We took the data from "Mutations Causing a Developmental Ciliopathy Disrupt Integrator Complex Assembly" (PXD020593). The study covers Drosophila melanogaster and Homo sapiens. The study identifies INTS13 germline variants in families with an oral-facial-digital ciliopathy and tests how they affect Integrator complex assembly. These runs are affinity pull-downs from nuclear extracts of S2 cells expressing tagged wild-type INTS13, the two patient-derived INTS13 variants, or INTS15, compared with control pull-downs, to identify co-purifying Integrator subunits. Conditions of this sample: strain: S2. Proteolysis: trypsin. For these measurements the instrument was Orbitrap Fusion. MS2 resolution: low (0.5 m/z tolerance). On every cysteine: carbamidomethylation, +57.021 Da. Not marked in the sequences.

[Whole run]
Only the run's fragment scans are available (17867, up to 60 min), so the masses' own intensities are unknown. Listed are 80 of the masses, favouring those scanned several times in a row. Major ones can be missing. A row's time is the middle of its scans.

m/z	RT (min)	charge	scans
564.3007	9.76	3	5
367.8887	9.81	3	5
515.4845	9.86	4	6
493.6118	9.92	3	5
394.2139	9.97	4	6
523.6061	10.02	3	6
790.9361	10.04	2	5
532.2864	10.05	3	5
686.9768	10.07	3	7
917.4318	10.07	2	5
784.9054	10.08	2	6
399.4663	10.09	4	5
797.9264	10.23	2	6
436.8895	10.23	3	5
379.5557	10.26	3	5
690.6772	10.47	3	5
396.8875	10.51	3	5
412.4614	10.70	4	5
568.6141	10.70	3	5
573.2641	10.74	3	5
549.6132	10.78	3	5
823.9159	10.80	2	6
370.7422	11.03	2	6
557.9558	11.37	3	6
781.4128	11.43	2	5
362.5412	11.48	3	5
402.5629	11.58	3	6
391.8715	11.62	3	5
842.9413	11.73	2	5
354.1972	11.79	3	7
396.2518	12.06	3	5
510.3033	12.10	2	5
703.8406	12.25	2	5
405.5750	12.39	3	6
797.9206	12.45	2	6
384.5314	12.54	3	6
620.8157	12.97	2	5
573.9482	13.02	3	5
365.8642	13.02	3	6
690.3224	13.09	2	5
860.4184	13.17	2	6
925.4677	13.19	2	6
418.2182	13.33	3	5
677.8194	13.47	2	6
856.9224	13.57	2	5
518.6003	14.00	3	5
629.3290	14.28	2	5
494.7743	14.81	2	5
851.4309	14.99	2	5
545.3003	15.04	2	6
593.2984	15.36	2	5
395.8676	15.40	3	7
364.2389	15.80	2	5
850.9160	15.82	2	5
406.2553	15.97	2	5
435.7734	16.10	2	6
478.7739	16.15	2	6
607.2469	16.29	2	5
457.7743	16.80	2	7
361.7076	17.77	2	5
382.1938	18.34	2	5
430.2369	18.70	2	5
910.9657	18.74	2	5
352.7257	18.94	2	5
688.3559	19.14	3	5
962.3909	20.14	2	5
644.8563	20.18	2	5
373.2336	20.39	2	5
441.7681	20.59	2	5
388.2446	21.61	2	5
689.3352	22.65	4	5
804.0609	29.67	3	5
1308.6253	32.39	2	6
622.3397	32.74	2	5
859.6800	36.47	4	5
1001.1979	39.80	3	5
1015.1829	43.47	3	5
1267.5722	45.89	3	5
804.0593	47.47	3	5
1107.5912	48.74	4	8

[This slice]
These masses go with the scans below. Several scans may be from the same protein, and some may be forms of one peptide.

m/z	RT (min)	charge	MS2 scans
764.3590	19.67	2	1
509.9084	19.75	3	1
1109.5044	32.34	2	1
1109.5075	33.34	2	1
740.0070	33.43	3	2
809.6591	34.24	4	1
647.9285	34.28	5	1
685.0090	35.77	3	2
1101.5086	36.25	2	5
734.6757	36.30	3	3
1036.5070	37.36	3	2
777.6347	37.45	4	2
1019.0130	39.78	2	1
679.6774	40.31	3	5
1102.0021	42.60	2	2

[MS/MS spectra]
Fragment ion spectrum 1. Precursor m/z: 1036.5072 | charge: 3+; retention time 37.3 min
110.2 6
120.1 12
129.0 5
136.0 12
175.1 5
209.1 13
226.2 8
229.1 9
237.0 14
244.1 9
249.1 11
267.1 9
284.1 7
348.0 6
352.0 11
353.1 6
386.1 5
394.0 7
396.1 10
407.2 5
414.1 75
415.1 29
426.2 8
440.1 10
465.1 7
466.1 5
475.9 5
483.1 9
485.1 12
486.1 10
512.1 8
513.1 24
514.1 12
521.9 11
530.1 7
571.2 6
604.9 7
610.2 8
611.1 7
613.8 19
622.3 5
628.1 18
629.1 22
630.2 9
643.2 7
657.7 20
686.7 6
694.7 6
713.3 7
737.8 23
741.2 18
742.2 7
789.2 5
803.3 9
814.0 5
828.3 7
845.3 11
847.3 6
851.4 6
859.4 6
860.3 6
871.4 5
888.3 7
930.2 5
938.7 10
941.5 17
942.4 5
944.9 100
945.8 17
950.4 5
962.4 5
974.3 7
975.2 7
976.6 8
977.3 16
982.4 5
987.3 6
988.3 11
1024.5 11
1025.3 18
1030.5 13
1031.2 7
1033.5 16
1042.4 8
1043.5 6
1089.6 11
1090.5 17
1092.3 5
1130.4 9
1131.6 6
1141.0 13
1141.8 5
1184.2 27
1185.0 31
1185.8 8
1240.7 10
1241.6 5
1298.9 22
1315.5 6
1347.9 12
Fragment assignments: 175.1 is y1 +R | 845.3 is y7 | 974.3 is y8 +E | 737.8 is y12^2 | 803.3 is y13^2 +M | 941.5 is y15^2 +YL | 977.3 is y16^2 +A | 1033.5 is y17^2 +I | 1090.5 is y18^2 +I | 1141.0 is y19^2 +T | 1184.2 is y20^2 +S | 1240.7 is y21^2 +I | 1347.9 is y23^2 +VD | 944.9 is y24^3 +H | 414.1 is b3 +FEH | 513.1 is b4 +V | 741.2 is b6 +DI | 465.1 is b8^2 +ST | 1042.4 is b9 +I | 521.9 is b9^2 | 613.8 is b11^2 +IA | 396.1 is b3-H2O | 888.3 is b15-H2O^2 | 386.1 is a3 | 485.1 is a4 | 628.1 is b5 or y15^3 | 1024.5 is y17-H2O^2 or b9-H2O | 1030.5 is precursor-H2O^3 | 120.1 is imm(F) | 136.0 is imm(Y) | 415.1 is b3+i | 742.2 is b6+i | 1043.5 is b9+i
Best hit: FEHVDISTIIAYLMCPKDESEINNIR
Match confidence: firm, 99%
From: FACT complex subunit spt16 (dre4, Q8IRG6)

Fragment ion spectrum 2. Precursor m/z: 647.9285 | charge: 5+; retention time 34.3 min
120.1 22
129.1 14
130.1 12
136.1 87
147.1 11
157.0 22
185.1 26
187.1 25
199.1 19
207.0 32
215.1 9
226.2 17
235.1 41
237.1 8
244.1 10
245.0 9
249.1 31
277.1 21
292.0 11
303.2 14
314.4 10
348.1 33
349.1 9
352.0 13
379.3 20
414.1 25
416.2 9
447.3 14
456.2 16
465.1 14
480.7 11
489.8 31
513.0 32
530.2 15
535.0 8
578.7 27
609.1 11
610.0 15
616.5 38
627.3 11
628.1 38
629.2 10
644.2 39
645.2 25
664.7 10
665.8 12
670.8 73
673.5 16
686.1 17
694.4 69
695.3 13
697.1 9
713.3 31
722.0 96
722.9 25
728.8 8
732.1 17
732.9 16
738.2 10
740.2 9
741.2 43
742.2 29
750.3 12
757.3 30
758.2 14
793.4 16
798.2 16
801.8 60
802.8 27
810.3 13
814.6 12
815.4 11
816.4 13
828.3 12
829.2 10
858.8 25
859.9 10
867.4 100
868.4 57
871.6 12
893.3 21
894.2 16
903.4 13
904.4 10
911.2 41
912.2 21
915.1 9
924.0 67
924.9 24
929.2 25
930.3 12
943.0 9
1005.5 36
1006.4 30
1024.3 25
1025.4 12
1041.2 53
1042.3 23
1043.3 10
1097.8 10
Compared with scan 1, the neutral mass is about 128.11 Da heavier. Shared peaks include scan 1's b3, b4, b6 and b8^2. Moved by the same mass, divided by the ion's charge: scan 1's y1 to 303.2 (y2 here), y12^2 to 801.8 (y13^2 here), y13^2 to 867.4 (y14^2 here), y15^2 to 1005.5 (y16^2 here), y16^2 to 1041.2 (y17^2 here).
Fragment assignments: 147.1 is y1 +K | 303.2 is y2 +R | 416.2 is y3 +I | 530.2 is y4 +N | 644.2 is y5 +N | 757.3 is y6 +I | 379.3 is y6^2 | 722.0 is y12^2 | 801.8 is y13^2 +C | 867.4 is y14^2 +M | 924.0 is y15^2 +L | 616.5 is y15^3 | 1005.5 is y16^2 +Y | 670.8 is y16^3 | 1041.2 is y17^2 +A | 694.4 is y17^3 | 277.1 is b2 +FE | 414.1 is b3 +H | 513.0 is b4 +V | 628.1 is b5 +D | 741.2 is b6 +I | 828.3 is b7 +S | 929.2 is b8 +T | 465.1 is b8^2 | 810.3 is b7-H2O | 249.1 is a2 | 136.1 is imm(Y) | 629.2 is b5+i | 758.2 is y6+i | 930.3 is b8+i
Best hit: FEHVDISTIIAYLMCPKDESEINNIRK
Match confidence: firm, 99%
From: FACT complex subunit spt16 (dre4, Q8IRG6)

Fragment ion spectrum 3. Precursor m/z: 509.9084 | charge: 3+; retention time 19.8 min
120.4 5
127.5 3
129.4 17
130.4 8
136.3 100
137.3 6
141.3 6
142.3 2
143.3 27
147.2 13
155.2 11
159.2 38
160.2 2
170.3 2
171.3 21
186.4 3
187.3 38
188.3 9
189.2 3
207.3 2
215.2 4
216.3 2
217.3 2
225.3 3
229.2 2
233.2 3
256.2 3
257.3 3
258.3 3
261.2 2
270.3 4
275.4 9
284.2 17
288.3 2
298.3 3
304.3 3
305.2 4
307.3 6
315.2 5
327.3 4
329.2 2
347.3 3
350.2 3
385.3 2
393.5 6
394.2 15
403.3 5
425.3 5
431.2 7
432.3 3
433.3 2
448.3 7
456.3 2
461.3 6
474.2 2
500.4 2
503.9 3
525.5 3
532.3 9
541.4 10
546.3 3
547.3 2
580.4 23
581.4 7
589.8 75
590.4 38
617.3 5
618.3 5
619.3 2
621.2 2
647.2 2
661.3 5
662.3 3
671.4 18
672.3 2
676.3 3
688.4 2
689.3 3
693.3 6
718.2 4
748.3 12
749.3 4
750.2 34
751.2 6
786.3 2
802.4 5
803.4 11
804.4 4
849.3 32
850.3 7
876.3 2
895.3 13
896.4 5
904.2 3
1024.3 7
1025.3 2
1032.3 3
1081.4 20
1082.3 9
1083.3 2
Fragment assignments: 147.2 is y1 +K | 275.4 is y2 +K | 461.3 is y3 +W | 532.3 is y4 +A | 748.3 is y6 +SE | 895.3 is y7 +F | 1081.4 is y9 +GE | 541.4 is y9^2 | 589.8 is y10^2 +P | 671.4 is y11^2 +Y | 187.3 is b2 +DA | 350.2 is b3 +Y | 849.3 is b8-H2O | 136.3 is imm(Y) | 159.2 is imm(W) | 749.3 is y6+i | 850.3 is b8-H2O+i | 896.4 is y7+i | 1082.3 is y9+i
Best hit: DAYPGEFSEAWKK
Match confidence: firm, 99%
From: FACT complex subunit spt16 (dre4, Q8IRG6)

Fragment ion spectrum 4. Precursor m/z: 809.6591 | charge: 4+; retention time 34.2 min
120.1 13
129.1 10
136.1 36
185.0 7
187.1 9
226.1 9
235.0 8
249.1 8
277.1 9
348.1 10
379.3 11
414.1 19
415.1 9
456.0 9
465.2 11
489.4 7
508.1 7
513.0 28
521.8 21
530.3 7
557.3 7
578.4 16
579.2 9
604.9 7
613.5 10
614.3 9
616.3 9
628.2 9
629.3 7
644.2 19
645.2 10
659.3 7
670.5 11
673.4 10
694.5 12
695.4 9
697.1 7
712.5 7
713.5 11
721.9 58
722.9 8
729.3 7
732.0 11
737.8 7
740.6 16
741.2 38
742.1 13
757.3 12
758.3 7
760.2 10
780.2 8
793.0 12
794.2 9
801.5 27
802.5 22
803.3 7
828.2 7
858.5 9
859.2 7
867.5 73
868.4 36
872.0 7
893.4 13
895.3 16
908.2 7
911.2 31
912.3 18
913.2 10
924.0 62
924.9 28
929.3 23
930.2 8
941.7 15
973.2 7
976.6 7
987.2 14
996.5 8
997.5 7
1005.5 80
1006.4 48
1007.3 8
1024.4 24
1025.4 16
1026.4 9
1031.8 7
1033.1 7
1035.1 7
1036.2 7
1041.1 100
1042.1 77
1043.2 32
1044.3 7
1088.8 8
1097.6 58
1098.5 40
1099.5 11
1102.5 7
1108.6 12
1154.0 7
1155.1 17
The same neutral mass as scan 2, at another charge and at about the same time. Recurring here: scan 2's y5, y6, y6^2, y12^2, y14^2, y15^2, y16^2 and y17^2.
Fragment assignments: 530.3 is y4 | 644.2 is y5 +N | 757.3 is y6 +I | 379.3 is y6^2 | 1102.5 is y9 +ESE | 673.4 is y11^2 +KD | 721.9 is y12^2 +P | 867.5 is y14^2 +MC | 924.0 is y15^2 +L | 1005.5 is y16^2 +Y | 1041.1 is y17^2 +A | 1097.6 is y18^2 +I | 1154.0 is y19^2 +I | 941.7 is y24^3 | 277.1 is b2 +FE | 414.1 is b3 +H | 628.2 is b5 +VD | 741.2 is b6 +I | 828.2 is b7 +S | 929.3 is b8 +T | 465.2 is b8^2 | 521.8 is b9^2 +I | 996.5 is y16-H2O^2 | 1031.8 is y17-H2O^2 | 911.2 is b8-H2O | 136.1 is imm(Y) | 645.2 is y5+i | 742.1 is b6+i | 758.3 is y6+i | 912.3 is b8-H2O+i | 930.2 is b8+i
Best hit: FEHVDISTIIAYLMCPKDESEINNIRK
Match confidence: firm, 99%
From: FACT complex subunit spt16 (dre4, Q8IRG6)

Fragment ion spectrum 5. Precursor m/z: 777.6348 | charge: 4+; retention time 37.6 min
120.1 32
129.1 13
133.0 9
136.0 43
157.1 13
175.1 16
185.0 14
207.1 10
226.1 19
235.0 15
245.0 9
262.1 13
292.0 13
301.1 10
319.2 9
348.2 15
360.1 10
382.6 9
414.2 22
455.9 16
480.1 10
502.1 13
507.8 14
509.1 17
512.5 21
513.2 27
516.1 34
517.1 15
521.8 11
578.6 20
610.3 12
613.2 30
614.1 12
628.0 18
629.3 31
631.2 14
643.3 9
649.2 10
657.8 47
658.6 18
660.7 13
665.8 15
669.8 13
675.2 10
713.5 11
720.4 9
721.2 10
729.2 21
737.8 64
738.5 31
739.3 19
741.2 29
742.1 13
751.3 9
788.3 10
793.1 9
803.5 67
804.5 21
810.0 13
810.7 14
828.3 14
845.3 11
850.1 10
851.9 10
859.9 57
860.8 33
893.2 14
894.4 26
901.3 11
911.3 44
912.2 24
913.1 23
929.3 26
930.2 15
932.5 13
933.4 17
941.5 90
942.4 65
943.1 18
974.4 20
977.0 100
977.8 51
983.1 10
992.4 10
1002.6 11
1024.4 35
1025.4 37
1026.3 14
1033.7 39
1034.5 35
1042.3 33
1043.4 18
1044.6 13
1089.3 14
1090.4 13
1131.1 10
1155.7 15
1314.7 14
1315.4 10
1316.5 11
The same neutral mass as scan 1, at another charge and at about the same time. Recurring here: that scan's y1, y7, y8, y12^2, y13^2, y15^2, y16^2 and y17^2.
Fragment assignments: 175.1 is y1 +R | 516.1 is y4 +NNI | 629.3 is y5 +I | 845.3 is y7 +SE | 974.4 is y8 +E | 1089.3 is y9 +D | 1314.7 is y11 +PK | 657.8 is y11^2 | 737.8 is y12^2 +C | 803.5 is y13^2 +M | 859.9 is y14^2 +L | 941.5 is y15^2 +Y | 977.0 is y16^2 +A | 1033.7 is y17^2 +I | 414.2 is b3 +FEH | 513.2 is b4 +V | 741.2 is b6 +DI | 828.3 is b7 +S | 929.3 is b8 +T | 1042.3 is b9 +I | 521.8 is b9^2 | 901.3 is a8 | 1024.4 is b9-H2O or y17-H2O^2 | 120.1 is imm(F) | 136.0 is imm(Y) | 517.1 is y4+i | 742.1 is b6+i | 930.2 is b8+i | 1043.4 is b9+i
Best hit: FEHVDISTIIAYLMCPKDESEINNIR
Match confidence: firm, 99%
From: FACT complex subunit spt16 (dre4, Q8IRG6)

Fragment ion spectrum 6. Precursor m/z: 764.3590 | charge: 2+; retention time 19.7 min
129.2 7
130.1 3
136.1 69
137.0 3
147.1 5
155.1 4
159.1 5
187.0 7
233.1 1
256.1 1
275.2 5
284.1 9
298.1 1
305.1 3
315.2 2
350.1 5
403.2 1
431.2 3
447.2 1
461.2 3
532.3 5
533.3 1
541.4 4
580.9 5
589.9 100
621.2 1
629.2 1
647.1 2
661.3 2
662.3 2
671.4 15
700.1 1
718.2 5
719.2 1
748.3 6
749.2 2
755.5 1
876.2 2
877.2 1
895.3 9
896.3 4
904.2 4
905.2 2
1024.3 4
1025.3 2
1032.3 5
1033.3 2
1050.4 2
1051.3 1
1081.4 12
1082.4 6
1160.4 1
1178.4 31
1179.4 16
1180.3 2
Same neutral mass as scan 3, at another charge and at about the same time. Recurring here: that scan's y3, y4, y6, y7, y9, y9^2, y10^2 and y11^2.
Fragment assignments: 147.1 is y1 +K | 275.2 is y2 +K | 461.2 is y3 +W | 532.3 is y4 +A | 661.3 is y5 +E | 748.3 is y6 +S | 895.3 is y7 +F | 1024.3 is y8 +E | 1081.4 is y9 +G | 541.4 is y9^2 | 1178.4 is y10 +P | 589.9 is y10^2 | 671.4 is y11^2 +Y | 187.0 is b2 +DA | 350.1 is b3 +Y | 136.1 is imm(Y) | 533.3 is y4+i | 749.2 is y6+i | 896.3 is y7+i | 1025.3 is y8+i | 1082.4 is y9+i | 1179.4 is y10+i
Best hit: DAYPGEFSEAWKK
Match confidence: firm, 99%
From: FACT complex subunit spt16 (dre4, Q8IRG6)

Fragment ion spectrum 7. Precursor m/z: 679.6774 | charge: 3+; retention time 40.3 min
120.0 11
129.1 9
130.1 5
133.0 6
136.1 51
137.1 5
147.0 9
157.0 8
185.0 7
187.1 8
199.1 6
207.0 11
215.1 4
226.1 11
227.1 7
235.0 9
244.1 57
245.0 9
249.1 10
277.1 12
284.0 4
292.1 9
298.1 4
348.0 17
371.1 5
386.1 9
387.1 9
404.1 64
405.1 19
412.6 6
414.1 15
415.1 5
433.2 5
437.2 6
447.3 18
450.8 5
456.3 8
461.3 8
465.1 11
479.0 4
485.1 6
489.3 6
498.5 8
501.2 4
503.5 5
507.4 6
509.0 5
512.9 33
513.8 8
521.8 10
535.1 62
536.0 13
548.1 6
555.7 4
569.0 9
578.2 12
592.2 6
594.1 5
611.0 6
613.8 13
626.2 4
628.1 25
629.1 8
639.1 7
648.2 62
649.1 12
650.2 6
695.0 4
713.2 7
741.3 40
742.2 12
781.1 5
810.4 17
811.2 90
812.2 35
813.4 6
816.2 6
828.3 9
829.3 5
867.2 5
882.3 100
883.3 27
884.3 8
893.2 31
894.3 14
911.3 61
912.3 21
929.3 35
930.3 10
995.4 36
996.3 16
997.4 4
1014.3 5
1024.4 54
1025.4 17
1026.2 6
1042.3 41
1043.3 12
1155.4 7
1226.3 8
Compared with scan 1, this peptide measures about 1070.49 Da lighter. The peaks in common include scan 1's b3, b6, b8^2, b9, b9^2 and b11^2.
Fragment assignments: 147.0 is y1 +K | 244.1 is y2 +P | 404.1 is y3 +C | 535.1 is y4 +M | 648.2 is y5 +L | 811.2 is y6 +Y | 882.3 is y7 +A | 995.4 is y8 +I | 277.1 is b2 +FE | 414.1 is b3 +H | 628.1 is b5 +VD | 741.3 is b6 +I | 371.1 is b6^2 | 828.3 is b7 +S | 929.3 is b8 +T | 465.1 is b8^2 | 1042.3 is b9 +I | 521.8 is b9^2 | 1155.4 is b10 +I | 578.2 is b10^2 | 613.8 is b11^2 +A | 226.1 is y2-H2O | 911.3 is b8-H2O | 1024.4 is b9-H2O | 512.9 is b9-H2O^2 | 485.1 is a4 | 713.2 is a6 | 386.1 is a3 or y3-H2O | 120.0 is imm(F) | 136.1 is imm(Y) | 405.1 is y3+i | 415.1 is b3+i | 536.0 is y4+i | 629.1 is b5+i | 649.1 is y5+i | 742.2 is b6+i | 812.2 is y6+i | 829.3 is b7+i | 883.3 is y7+i | 912.3 is b8-H2O+i | 930.3 is b8+i | 996.3 is y8+i | 1025.4 is b9-H2O+i | 1043.3 is b9+i
Best hit: FEHVDISTIIAYLMCPK
Match confidence: firm, 99%
From: FACT complex subunit spt16 (dre4, Q8IRG6)

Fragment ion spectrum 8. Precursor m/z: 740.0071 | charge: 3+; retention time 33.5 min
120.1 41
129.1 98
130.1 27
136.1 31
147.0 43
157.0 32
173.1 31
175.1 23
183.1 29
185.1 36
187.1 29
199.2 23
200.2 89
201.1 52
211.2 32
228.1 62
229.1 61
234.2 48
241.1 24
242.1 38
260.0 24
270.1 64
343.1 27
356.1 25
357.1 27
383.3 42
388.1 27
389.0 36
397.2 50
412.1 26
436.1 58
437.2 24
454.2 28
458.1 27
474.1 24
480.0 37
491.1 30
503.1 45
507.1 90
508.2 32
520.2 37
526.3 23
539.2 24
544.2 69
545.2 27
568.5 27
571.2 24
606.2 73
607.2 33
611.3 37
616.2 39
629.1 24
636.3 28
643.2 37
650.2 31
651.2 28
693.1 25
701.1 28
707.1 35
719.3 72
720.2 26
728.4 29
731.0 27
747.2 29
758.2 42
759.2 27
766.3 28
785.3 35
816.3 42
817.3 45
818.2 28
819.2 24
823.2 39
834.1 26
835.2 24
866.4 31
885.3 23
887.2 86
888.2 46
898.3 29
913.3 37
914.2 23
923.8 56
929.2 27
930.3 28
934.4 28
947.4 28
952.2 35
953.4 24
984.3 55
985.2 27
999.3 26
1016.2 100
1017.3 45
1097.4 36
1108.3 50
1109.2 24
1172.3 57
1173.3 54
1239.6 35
Fragment assignments: 147.0 is y1 +K | 234.2 is y2 +S | 397.2 is y3 +Y | 199.2 is y3^2 | 544.2 is y4 +M[+15.9949] | 643.2 is y5 +V | 758.2 is y6 +D | 887.2 is y7 +E | 1016.2 is y8 +E | 1172.3 is y10 +GV | 636.3 is y11^2 +V | 693.1 is y12^2 +I | 228.1 is b2 +NL | 343.1 is b3 +D | 503.1 is b4 +C | 616.2 is b5 +I | 747.2 is b6 +M | 834.1 is b7 +S | 947.4 is b8 +I | 731.0 is b13^2 | 129.1 is y1-H2O | 999.3 is y8-NH3 | 200.2 is a2 | 136.1 is imm(Y) | 545.2 is y4+i | 759.2 is y6+i | 888.2 is y7+i | 1017.3 is y8+i
Best hit: NLDCIMSIVGVEEDVM[+15.9949]YSK
Match confidence: firm, 99%
From: FACT complex subunit spt16 (dre4, Q8IRG6)

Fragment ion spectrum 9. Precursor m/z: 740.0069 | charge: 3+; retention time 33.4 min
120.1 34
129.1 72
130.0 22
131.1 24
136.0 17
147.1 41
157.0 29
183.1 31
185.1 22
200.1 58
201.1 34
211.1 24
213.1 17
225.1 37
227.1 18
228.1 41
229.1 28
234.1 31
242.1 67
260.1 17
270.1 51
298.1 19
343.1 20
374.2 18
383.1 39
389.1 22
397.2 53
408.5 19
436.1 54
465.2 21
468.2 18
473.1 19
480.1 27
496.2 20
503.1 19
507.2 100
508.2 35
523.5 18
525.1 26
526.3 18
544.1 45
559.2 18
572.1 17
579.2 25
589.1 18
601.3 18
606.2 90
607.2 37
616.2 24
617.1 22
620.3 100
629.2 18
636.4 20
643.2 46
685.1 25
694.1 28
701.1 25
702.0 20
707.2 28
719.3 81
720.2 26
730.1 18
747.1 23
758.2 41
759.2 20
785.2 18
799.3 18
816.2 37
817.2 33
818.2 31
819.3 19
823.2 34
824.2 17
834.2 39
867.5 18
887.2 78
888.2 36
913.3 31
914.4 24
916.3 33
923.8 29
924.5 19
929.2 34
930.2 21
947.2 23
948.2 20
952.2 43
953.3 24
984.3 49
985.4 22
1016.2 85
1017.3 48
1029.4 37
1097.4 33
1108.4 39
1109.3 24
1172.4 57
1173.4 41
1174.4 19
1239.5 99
The same precursor as scan 8 and at about the same time. Shared peaks include that scan's y3, y4, y5, y6, y7, y8, y10 and y11^2.
Fragment assignments: 147.1 is y1 +K | 234.1 is y2 +S | 397.2 is y3 +Y | 544.1 is y4 +M[+15.9949] | 643.2 is y5 +V | 758.2 is y6 +D | 887.2 is y7 +E | 1016.2 is y8 +E | 1172.4 is y10 +GV | 636.4 is y11^2 +V | 228.1 is b2 +NL | 343.1 is b3 +D | 503.1 is b4 +C | 616.2 is b5 +I | 747.1 is b6 +M | 834.2 is b7 +S | 947.2 is b8 +I | 523.5 is b9^2 +V | 129.1 is y1-H2O | 730.1 is b6-NH3 | 200.1 is a2 | 136.0 is imm(Y) | 759.2 is y6+i | 888.2 is y7+i | 1017.3 is y8+i | 1173.4 is y10+i
Best hit: NLDCIMSIVGVEEDVM[+15.9949]YSK
Match confidence: firm, 99%
From: FACT complex subunit spt16 (dre4, Q8IRG6)

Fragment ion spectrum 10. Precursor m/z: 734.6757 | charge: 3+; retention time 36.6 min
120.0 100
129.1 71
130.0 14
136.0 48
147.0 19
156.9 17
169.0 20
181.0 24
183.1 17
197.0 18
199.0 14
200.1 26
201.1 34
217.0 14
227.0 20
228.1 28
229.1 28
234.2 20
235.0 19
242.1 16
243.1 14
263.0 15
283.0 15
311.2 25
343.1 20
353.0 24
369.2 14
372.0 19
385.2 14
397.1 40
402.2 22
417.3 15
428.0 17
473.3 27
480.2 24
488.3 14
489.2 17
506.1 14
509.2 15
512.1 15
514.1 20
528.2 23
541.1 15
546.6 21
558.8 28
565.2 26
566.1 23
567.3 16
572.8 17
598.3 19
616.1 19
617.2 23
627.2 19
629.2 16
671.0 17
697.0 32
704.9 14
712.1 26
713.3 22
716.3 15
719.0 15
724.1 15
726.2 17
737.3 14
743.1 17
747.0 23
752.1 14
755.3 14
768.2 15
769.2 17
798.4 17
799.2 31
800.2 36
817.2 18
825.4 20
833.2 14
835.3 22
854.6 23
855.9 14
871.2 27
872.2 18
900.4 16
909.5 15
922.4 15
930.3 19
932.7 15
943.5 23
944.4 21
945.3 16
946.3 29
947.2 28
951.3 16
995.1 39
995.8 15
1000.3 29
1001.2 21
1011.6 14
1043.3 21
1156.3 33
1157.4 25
Compared with scan 9, this peptide measures about 15.99 Da lighter. Shared peaks include scan 9's b2, b3, b5, y1, y2 and y3. Moved by the same mass: that scan's y4 to 528.2, y5 to 627.2, y7 to 871.2, y8 to 1000.3, y10 to 1156.3.
Fragment assignments: 147.0 is y1 +K | 234.2 is y2 +S | 397.1 is y3 +Y | 528.2 is y4 +M | 627.2 is y5 +V | 871.2 is y7 +ED | 1000.3 is y8 +E | 1156.3 is y10 +GV | 228.1 is b2 +NL | 343.1 is b3 +D | 616.1 is b5 +CI | 217.0 is y2-NH3 | 817.2 is b7-NH3 | 200.1 is a2 | 930.3 is y16^2 or b8-NH3 | 136.0 is imm(Y) | 872.2 is y7+i | 1001.2 is y8+i | 1157.4 is y10+i
Best hit: NLDCIMSIVGVEEDVMYSK
Match confidence: firm, 99%
From: FACT complex subunit spt16 (dre4, Q8IRG6)

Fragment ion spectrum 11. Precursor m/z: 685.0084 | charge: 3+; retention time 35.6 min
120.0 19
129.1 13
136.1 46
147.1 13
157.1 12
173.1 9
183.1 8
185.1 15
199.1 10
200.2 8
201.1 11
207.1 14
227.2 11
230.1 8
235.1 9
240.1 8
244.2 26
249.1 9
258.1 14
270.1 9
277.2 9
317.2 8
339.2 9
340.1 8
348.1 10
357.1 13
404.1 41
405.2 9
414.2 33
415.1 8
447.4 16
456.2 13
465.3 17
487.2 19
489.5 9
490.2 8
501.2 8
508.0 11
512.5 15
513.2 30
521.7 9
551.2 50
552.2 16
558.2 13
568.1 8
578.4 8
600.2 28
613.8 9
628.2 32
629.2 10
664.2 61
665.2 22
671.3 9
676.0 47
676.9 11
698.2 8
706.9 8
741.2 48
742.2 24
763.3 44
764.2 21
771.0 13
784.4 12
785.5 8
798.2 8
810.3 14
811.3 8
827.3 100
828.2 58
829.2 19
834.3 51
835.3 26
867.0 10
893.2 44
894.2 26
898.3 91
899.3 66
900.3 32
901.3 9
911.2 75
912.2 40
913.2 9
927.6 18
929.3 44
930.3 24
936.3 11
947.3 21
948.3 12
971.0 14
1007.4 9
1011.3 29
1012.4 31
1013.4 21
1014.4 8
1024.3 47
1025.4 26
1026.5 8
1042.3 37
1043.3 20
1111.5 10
Compared with scan 7, the neutral mass is about 15.99 Da heavier. Recurring here: scan 7's b8, b8^2, b9, b9^2, b10^2, y1, y2 and y3. Moved by the same mass: that scan's y4 to 551.2, y5 to 664.2, y6 to 827.3, y7 to 898.3, y8 to 1011.3.
Fragment assignments: 147.1 is y1 +K | 244.2 is y2 +P | 404.1 is y3 +C | 551.2 is y4 +M[+15.9949] | 664.2 is y5 +L | 827.3 is y6 +Y | 898.3 is y7 +A | 1011.3 is y8 +I | 771.0 is y13^2 | 277.2 is b2 +FE | 513.2 is b4 +HV | 628.2 is b5 +D | 741.2 is b6 +I | 929.3 is b8 +ST | 465.3 is b8^2 | 1042.3 is b9 +I | 521.7 is b9^2 | 578.4 is b10^2 +I | 249.1 is a2 | 414.2 is b3 or y6^2 | 613.8 is b11^2 or y10^2 | 810.3 is b7-H2O or y6-NH3 | 120.0 is imm(F) | 136.1 is imm(Y) | 405.2 is y3+i | 552.2 is y4+i | 629.2 is b5+i | 665.2 is y5+i | 742.2 is b6+i | 899.3 is y7+i | 930.3 is b8+i | 1043.3 is b9+i
Best hit: FEHVDISTIIAYLM[+15.9949]CPK
Match confidence: firm, 99%
From: FACT complex subunit spt16 (dre4, Q8IRG6)

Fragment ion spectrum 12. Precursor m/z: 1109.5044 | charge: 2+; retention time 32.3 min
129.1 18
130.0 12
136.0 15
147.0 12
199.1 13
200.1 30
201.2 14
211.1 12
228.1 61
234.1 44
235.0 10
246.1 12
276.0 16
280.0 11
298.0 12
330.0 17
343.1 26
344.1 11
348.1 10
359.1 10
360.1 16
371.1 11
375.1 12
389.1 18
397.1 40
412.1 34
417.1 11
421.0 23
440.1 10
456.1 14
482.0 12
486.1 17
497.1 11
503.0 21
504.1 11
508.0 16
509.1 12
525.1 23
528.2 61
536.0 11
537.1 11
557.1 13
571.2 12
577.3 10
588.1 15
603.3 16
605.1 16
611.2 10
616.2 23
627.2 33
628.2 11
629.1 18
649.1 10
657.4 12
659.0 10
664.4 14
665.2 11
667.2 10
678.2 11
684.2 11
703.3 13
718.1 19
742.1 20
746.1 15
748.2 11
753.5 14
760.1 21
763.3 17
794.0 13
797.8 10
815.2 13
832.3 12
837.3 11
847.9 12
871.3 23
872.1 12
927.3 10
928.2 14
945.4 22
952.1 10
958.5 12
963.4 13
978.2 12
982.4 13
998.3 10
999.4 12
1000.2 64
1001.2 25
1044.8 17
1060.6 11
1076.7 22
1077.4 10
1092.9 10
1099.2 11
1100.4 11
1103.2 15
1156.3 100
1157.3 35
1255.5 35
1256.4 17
The same neutral mass as scan 9, in a different charge state. A modification may sit on another residue here, which would move the fragments between the two sites. Recurring here: scan 9's b2, b3, b4, b5, y1, y2 and y3.
Fragment assignments: 147.0 is y1 +K | 234.1 is y2 +S | 397.1 is y3 +Y | 528.2 is y4 +M | 627.2 is y5 +V | 742.1 is y6 +D | 871.3 is y7 +E | 1000.2 is y8 +E | 1156.3 is y10 +GV | 1255.5 is y11 +V | 228.1 is b2 +NL | 343.1 is b3 +D | 503.0 is b4 +C | 616.2 is b5 +I | 763.3 is b6 +M[+15.9949] | 963.4 is b8 +SI | 982.4 is y8-H2O | 211.1 is b2-NH3 | 486.1 is b4-NH3 | 945.4 is b8-H2O | 200.1 is a2 | 588.1 is a5 | 1100.4 is precursor-H2O^2 | 136.0 is imm(Y) | 628.2 is y5+i | 872.1 is y7+i | 1001.2 is y8+i | 1157.3 is y10+i | 1256.4 is y11+i
Best hit: NLDCIM[+15.9949]SIVGVEEDVMYSK
Match confidence: firm, 99%
From: FACT complex subunit spt16 (dre4, Q8IRG6)

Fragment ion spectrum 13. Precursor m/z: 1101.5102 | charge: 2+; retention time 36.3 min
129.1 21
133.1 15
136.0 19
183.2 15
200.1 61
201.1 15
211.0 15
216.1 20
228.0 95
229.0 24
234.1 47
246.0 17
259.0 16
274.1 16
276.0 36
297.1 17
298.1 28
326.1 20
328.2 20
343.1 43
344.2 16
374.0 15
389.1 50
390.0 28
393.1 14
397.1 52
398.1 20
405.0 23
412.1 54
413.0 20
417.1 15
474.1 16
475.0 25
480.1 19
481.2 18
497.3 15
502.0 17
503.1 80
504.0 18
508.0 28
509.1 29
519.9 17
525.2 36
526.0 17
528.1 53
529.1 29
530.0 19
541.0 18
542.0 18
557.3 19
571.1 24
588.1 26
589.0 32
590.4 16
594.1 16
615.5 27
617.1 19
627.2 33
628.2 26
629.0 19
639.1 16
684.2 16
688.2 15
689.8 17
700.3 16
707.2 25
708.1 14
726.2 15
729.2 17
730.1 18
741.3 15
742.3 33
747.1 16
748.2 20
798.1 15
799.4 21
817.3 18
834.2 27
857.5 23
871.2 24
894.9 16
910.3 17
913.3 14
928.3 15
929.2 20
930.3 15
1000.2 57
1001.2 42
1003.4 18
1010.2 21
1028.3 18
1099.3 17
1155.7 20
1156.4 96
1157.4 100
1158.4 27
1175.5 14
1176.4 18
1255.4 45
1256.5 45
The same neutral mass as scan 10, in a different charge state and at about the same time. The peaks in common include scan 10's b3, y2, y3, y4, y5, y7, y8 and y10.
Fragment assignments: 234.1 is y2 +SK | 397.1 is y3 +Y | 528.1 is y4 +M | 627.2 is y5 +V | 742.3 is y6 +D | 871.2 is y7 +E | 1000.2 is y8 +E | 1099.3 is y9 +V | 1156.4 is y10 +G | 1255.4 is y11 +V | 228.0 is b2 +NL | 343.1 is b3 +D | 503.1 is b4 +C | 747.1 is b6 +IM | 834.2 is b7 +S | 211.0 is b2-NH3 | 326.1 is b3-NH3 | 729.2 is b6-H2O | 817.3 is b7-NH3 | 929.2 is b8-H2O | 200.1 is a2 | 588.1 is a5 | 136.0 is imm(Y) | 398.1 is y3+i | 504.0 is b4+i | 1001.2 is y8+i
Best hit: NLDCIMSIVGVEEDVMYSK
Match confidence: firm, 99%
From: FACT complex subunit spt16 (dre4, Q8IRG6)

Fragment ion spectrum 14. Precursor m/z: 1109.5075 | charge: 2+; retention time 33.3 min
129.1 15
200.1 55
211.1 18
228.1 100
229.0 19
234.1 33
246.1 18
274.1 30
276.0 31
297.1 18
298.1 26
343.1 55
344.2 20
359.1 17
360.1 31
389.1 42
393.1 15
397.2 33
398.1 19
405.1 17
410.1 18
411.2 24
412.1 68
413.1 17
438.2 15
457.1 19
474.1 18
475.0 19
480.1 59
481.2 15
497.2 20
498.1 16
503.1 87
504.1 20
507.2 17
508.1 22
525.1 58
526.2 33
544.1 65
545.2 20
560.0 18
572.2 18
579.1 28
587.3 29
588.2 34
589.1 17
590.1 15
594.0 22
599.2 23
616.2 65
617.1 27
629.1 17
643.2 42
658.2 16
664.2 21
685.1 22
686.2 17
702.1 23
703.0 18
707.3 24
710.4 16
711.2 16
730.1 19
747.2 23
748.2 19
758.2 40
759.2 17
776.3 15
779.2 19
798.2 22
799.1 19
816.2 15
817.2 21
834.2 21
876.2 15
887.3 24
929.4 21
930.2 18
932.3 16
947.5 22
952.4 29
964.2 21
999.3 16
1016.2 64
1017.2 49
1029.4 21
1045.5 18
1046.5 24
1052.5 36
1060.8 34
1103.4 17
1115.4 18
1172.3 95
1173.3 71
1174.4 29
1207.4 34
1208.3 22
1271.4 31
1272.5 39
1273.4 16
The same neutral mass as scan 8, in a different charge state and at about the same time. Recurring here: that scan's y2, y3, y4, y5, y6, y7, y8 and y10.
Fragment assignments: 234.1 is y2 +SK | 397.2 is y3 +Y | 544.1 is y4 +M[+15.9949] | 643.2 is y5 +V | 758.2 is y6 +D | 887.3 is y7 +E | 1016.2 is y8 +E | 1115.4 is y9 +V | 1172.3 is y10 +G | 1271.4 is y11 +V | 1052.5 is y18^2 | 228.1 is b2 +NL | 343.1 is b3 +D | 503.1 is b4 +C | 616.2 is b5 +I | 747.2 is b6 +M | 834.2 is b7 +S | 1046.5 is b9 +IV | 1103.4 is b10 +G | 999.3 is y8-NH3 | 211.1 is b2-NH3 | 599.2 is b5-NH3 | 730.1 is b6-NH3 | 816.2 is b7-H2O | 817.2 is b7-NH3 | 929.4 is b8-H2O | 200.1 is a2 | 475.0 is a4 | 588.2 is a5 | 504.1 is b4+i | 545.2 is y4+i | 617.1 is b5+i | 759.2 is y6+i | 1017.2 is y8+i | 1173.3 is y10+i
Best hit: NLDCIMSIVGVEEDVM[+15.9949]YSK
Match confidence: firm, 99%
From: FACT complex subunit spt16 (dre4, Q8IRG6)

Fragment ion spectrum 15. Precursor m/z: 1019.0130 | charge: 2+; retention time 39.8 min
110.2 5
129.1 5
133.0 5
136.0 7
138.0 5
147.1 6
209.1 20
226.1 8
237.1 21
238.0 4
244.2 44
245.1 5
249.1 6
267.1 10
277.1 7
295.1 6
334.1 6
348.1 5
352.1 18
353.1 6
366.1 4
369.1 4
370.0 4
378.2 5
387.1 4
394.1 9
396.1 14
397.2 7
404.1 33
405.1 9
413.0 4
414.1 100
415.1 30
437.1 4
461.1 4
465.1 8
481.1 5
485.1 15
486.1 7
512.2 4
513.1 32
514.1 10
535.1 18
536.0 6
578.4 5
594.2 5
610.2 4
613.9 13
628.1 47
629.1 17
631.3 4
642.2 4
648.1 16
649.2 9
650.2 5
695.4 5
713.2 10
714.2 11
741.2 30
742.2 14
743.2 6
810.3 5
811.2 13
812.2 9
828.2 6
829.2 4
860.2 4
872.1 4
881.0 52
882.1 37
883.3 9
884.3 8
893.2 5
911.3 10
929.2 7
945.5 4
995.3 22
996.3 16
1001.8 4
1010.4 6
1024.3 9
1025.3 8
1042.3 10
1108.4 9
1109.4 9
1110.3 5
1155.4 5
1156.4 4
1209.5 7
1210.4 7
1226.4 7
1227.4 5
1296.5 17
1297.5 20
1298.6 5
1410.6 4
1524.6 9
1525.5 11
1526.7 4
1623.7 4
Same neutral mass as scan 7, in a different charge state. Recurring here: that scan's b11^2, y1, y2, y3, y4, y5, y6 and y8.
Fragment assignments: 147.1 is y1 +K | 244.2 is y2 +P | 404.1 is y3 +C | 535.1 is y4 +M | 648.1 is y5 +L | 811.2 is y6 +Y | 995.3 is y8 +IA | 1108.4 is y9 +I | 1209.5 is y10 +T | 1296.5 is y11 +S | 1524.6 is y13 +DI | 1623.7 is y14 +V | 881.0 is y15^2 +H | 945.5 is y16^2 +E | 414.1 is b3 +FEH | 513.1 is b4 +V | 628.1 is b5 +D | 741.2 is b6 +I | 828.2 is b7 +S | 929.2 is b8 +T | 465.1 is b8^2 | 1042.3 is b9 +I | 1155.4 is b10 +I | 1226.4 is b11 +A | 613.9 is b11^2 | 129.1 is y1-H2O | 226.1 is y2-H2O | 387.1 is y3-NH3 | 396.1 is b3-H2O | 610.2 is b5-H2O | 810.3 is b7-H2O | 911.3 is b8-H2O | 1024.3 is b9-H2O | 249.1 is a2 | 485.1 is a4 | 713.2 is a6 | 136.0 is imm(Y) | 405.1 is y3+i | 415.1 is b3+i | 514.1 is b4+i | 536.0 is y4+i | 629.1 is b5+i | 742.2 is b6+i | 996.3 is y8+i | 1156.4 is b10+i | 1210.4 is y10+i | 1227.4 is b11+i | 1525.5 is y13+i
Best hit: FEHVDISTIIAYLMCPK
Match confidence: firm, 99%
From: FACT complex subunit spt16 (dre4, Q8IRG6)

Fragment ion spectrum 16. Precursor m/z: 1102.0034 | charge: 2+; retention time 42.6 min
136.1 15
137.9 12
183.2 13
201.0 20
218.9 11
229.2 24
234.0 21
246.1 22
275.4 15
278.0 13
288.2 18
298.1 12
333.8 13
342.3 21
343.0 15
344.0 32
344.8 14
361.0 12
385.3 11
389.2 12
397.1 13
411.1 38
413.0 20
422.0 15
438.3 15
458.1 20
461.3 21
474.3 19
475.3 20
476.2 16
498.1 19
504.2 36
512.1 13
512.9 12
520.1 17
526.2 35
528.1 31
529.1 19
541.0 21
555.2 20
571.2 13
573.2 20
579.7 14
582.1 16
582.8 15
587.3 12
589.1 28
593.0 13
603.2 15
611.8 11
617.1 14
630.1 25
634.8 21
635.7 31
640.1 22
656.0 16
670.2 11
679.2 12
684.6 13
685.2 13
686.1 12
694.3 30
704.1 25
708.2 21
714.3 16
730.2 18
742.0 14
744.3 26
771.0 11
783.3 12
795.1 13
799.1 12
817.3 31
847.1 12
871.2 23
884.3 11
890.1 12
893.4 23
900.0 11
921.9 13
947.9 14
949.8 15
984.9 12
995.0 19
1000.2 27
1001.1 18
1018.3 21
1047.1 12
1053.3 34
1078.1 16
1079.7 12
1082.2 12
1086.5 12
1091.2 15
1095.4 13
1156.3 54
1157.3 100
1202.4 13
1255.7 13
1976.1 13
Relative to scan 13, this peptide measures about 0.99 Da heavier. Shared peaks include that scan's y2, y3, y4, y6, y7, y8, y10 and y11.
Fragment assignments: 234.0 is y2 +SK | 397.1 is y3 +Y | 528.1 is y4 +M | 742.0 is y6 +DV | 871.2 is y7 +E | 1000.2 is y8 +E | 1156.3 is y10 +GV | 1255.7 is y11 +V | 229.2 is b2 +N[+0.9840]L | 344.0 is b3 +D | 504.2 is b4 +C | 617.1 is b5 +I | 730.2 is b6-H2O | 817.3 is b7-H2O | 1086.5 is b10-H2O | 201.0 is a2 | 589.1 is a5 | 136.1 is imm(Y) | 1001.1 is y8+i
Best hit: N[+0.9840]LDCIMSIVGVEEDVMYSK
Match confidence: firm, 99%
From: FACT complex subunit spt16 (dre4, Q8IRG6)

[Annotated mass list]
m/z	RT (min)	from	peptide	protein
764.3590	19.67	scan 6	DAYPGEFSEAWKK	dre4
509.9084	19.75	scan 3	DAYPGEFSEAWKK	dre4
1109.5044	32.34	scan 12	NLDCIM[+15.9949]SIVGVEEDVMYSK	dre4
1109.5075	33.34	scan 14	NLDCIMSIVGVEEDVM[+15.9949]YSK	dre4
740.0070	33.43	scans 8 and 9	NLDCIMSIVGVEEDVM[+15.9949]YSK	dre4
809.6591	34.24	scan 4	FEHVDISTIIAYLMCPKDESEINNIRK	dre4
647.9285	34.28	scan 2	FEHVDISTIIAYLMCPKDESEINNIRK	dre4
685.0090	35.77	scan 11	FEHVDISTIIAYLM[+15.9949]CPK	dre4
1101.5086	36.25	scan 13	NLDCIMSIVGVEEDVMYSK	dre4
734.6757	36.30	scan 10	NLDCIMSIVGVEEDVMYSK	dre4
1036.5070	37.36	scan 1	FEHVDISTIIAYLMCPKDESEINNIR	dre4
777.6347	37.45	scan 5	FEHVDISTIIAYLMCPKDESEINNIR	dre4
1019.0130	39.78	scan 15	FEHVDISTIIAYLMCPK	dre4
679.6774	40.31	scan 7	FEHVDISTIIAYLMCPK	dre4
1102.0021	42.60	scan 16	N[+0.9840]LDCIMSIVGVEEDVMYSK	dre4

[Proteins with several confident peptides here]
- Scans 1, 2, 3, 4, 5, 6, 7, 8, 9, 10, 11, 12, 13, 14, 15 and 16: 5 peptides of FACT complex subunit spt16 (dre4, Q8IRG6). These scans cover residues 35-53, 141-153 and 160-186 of its 1083 residues.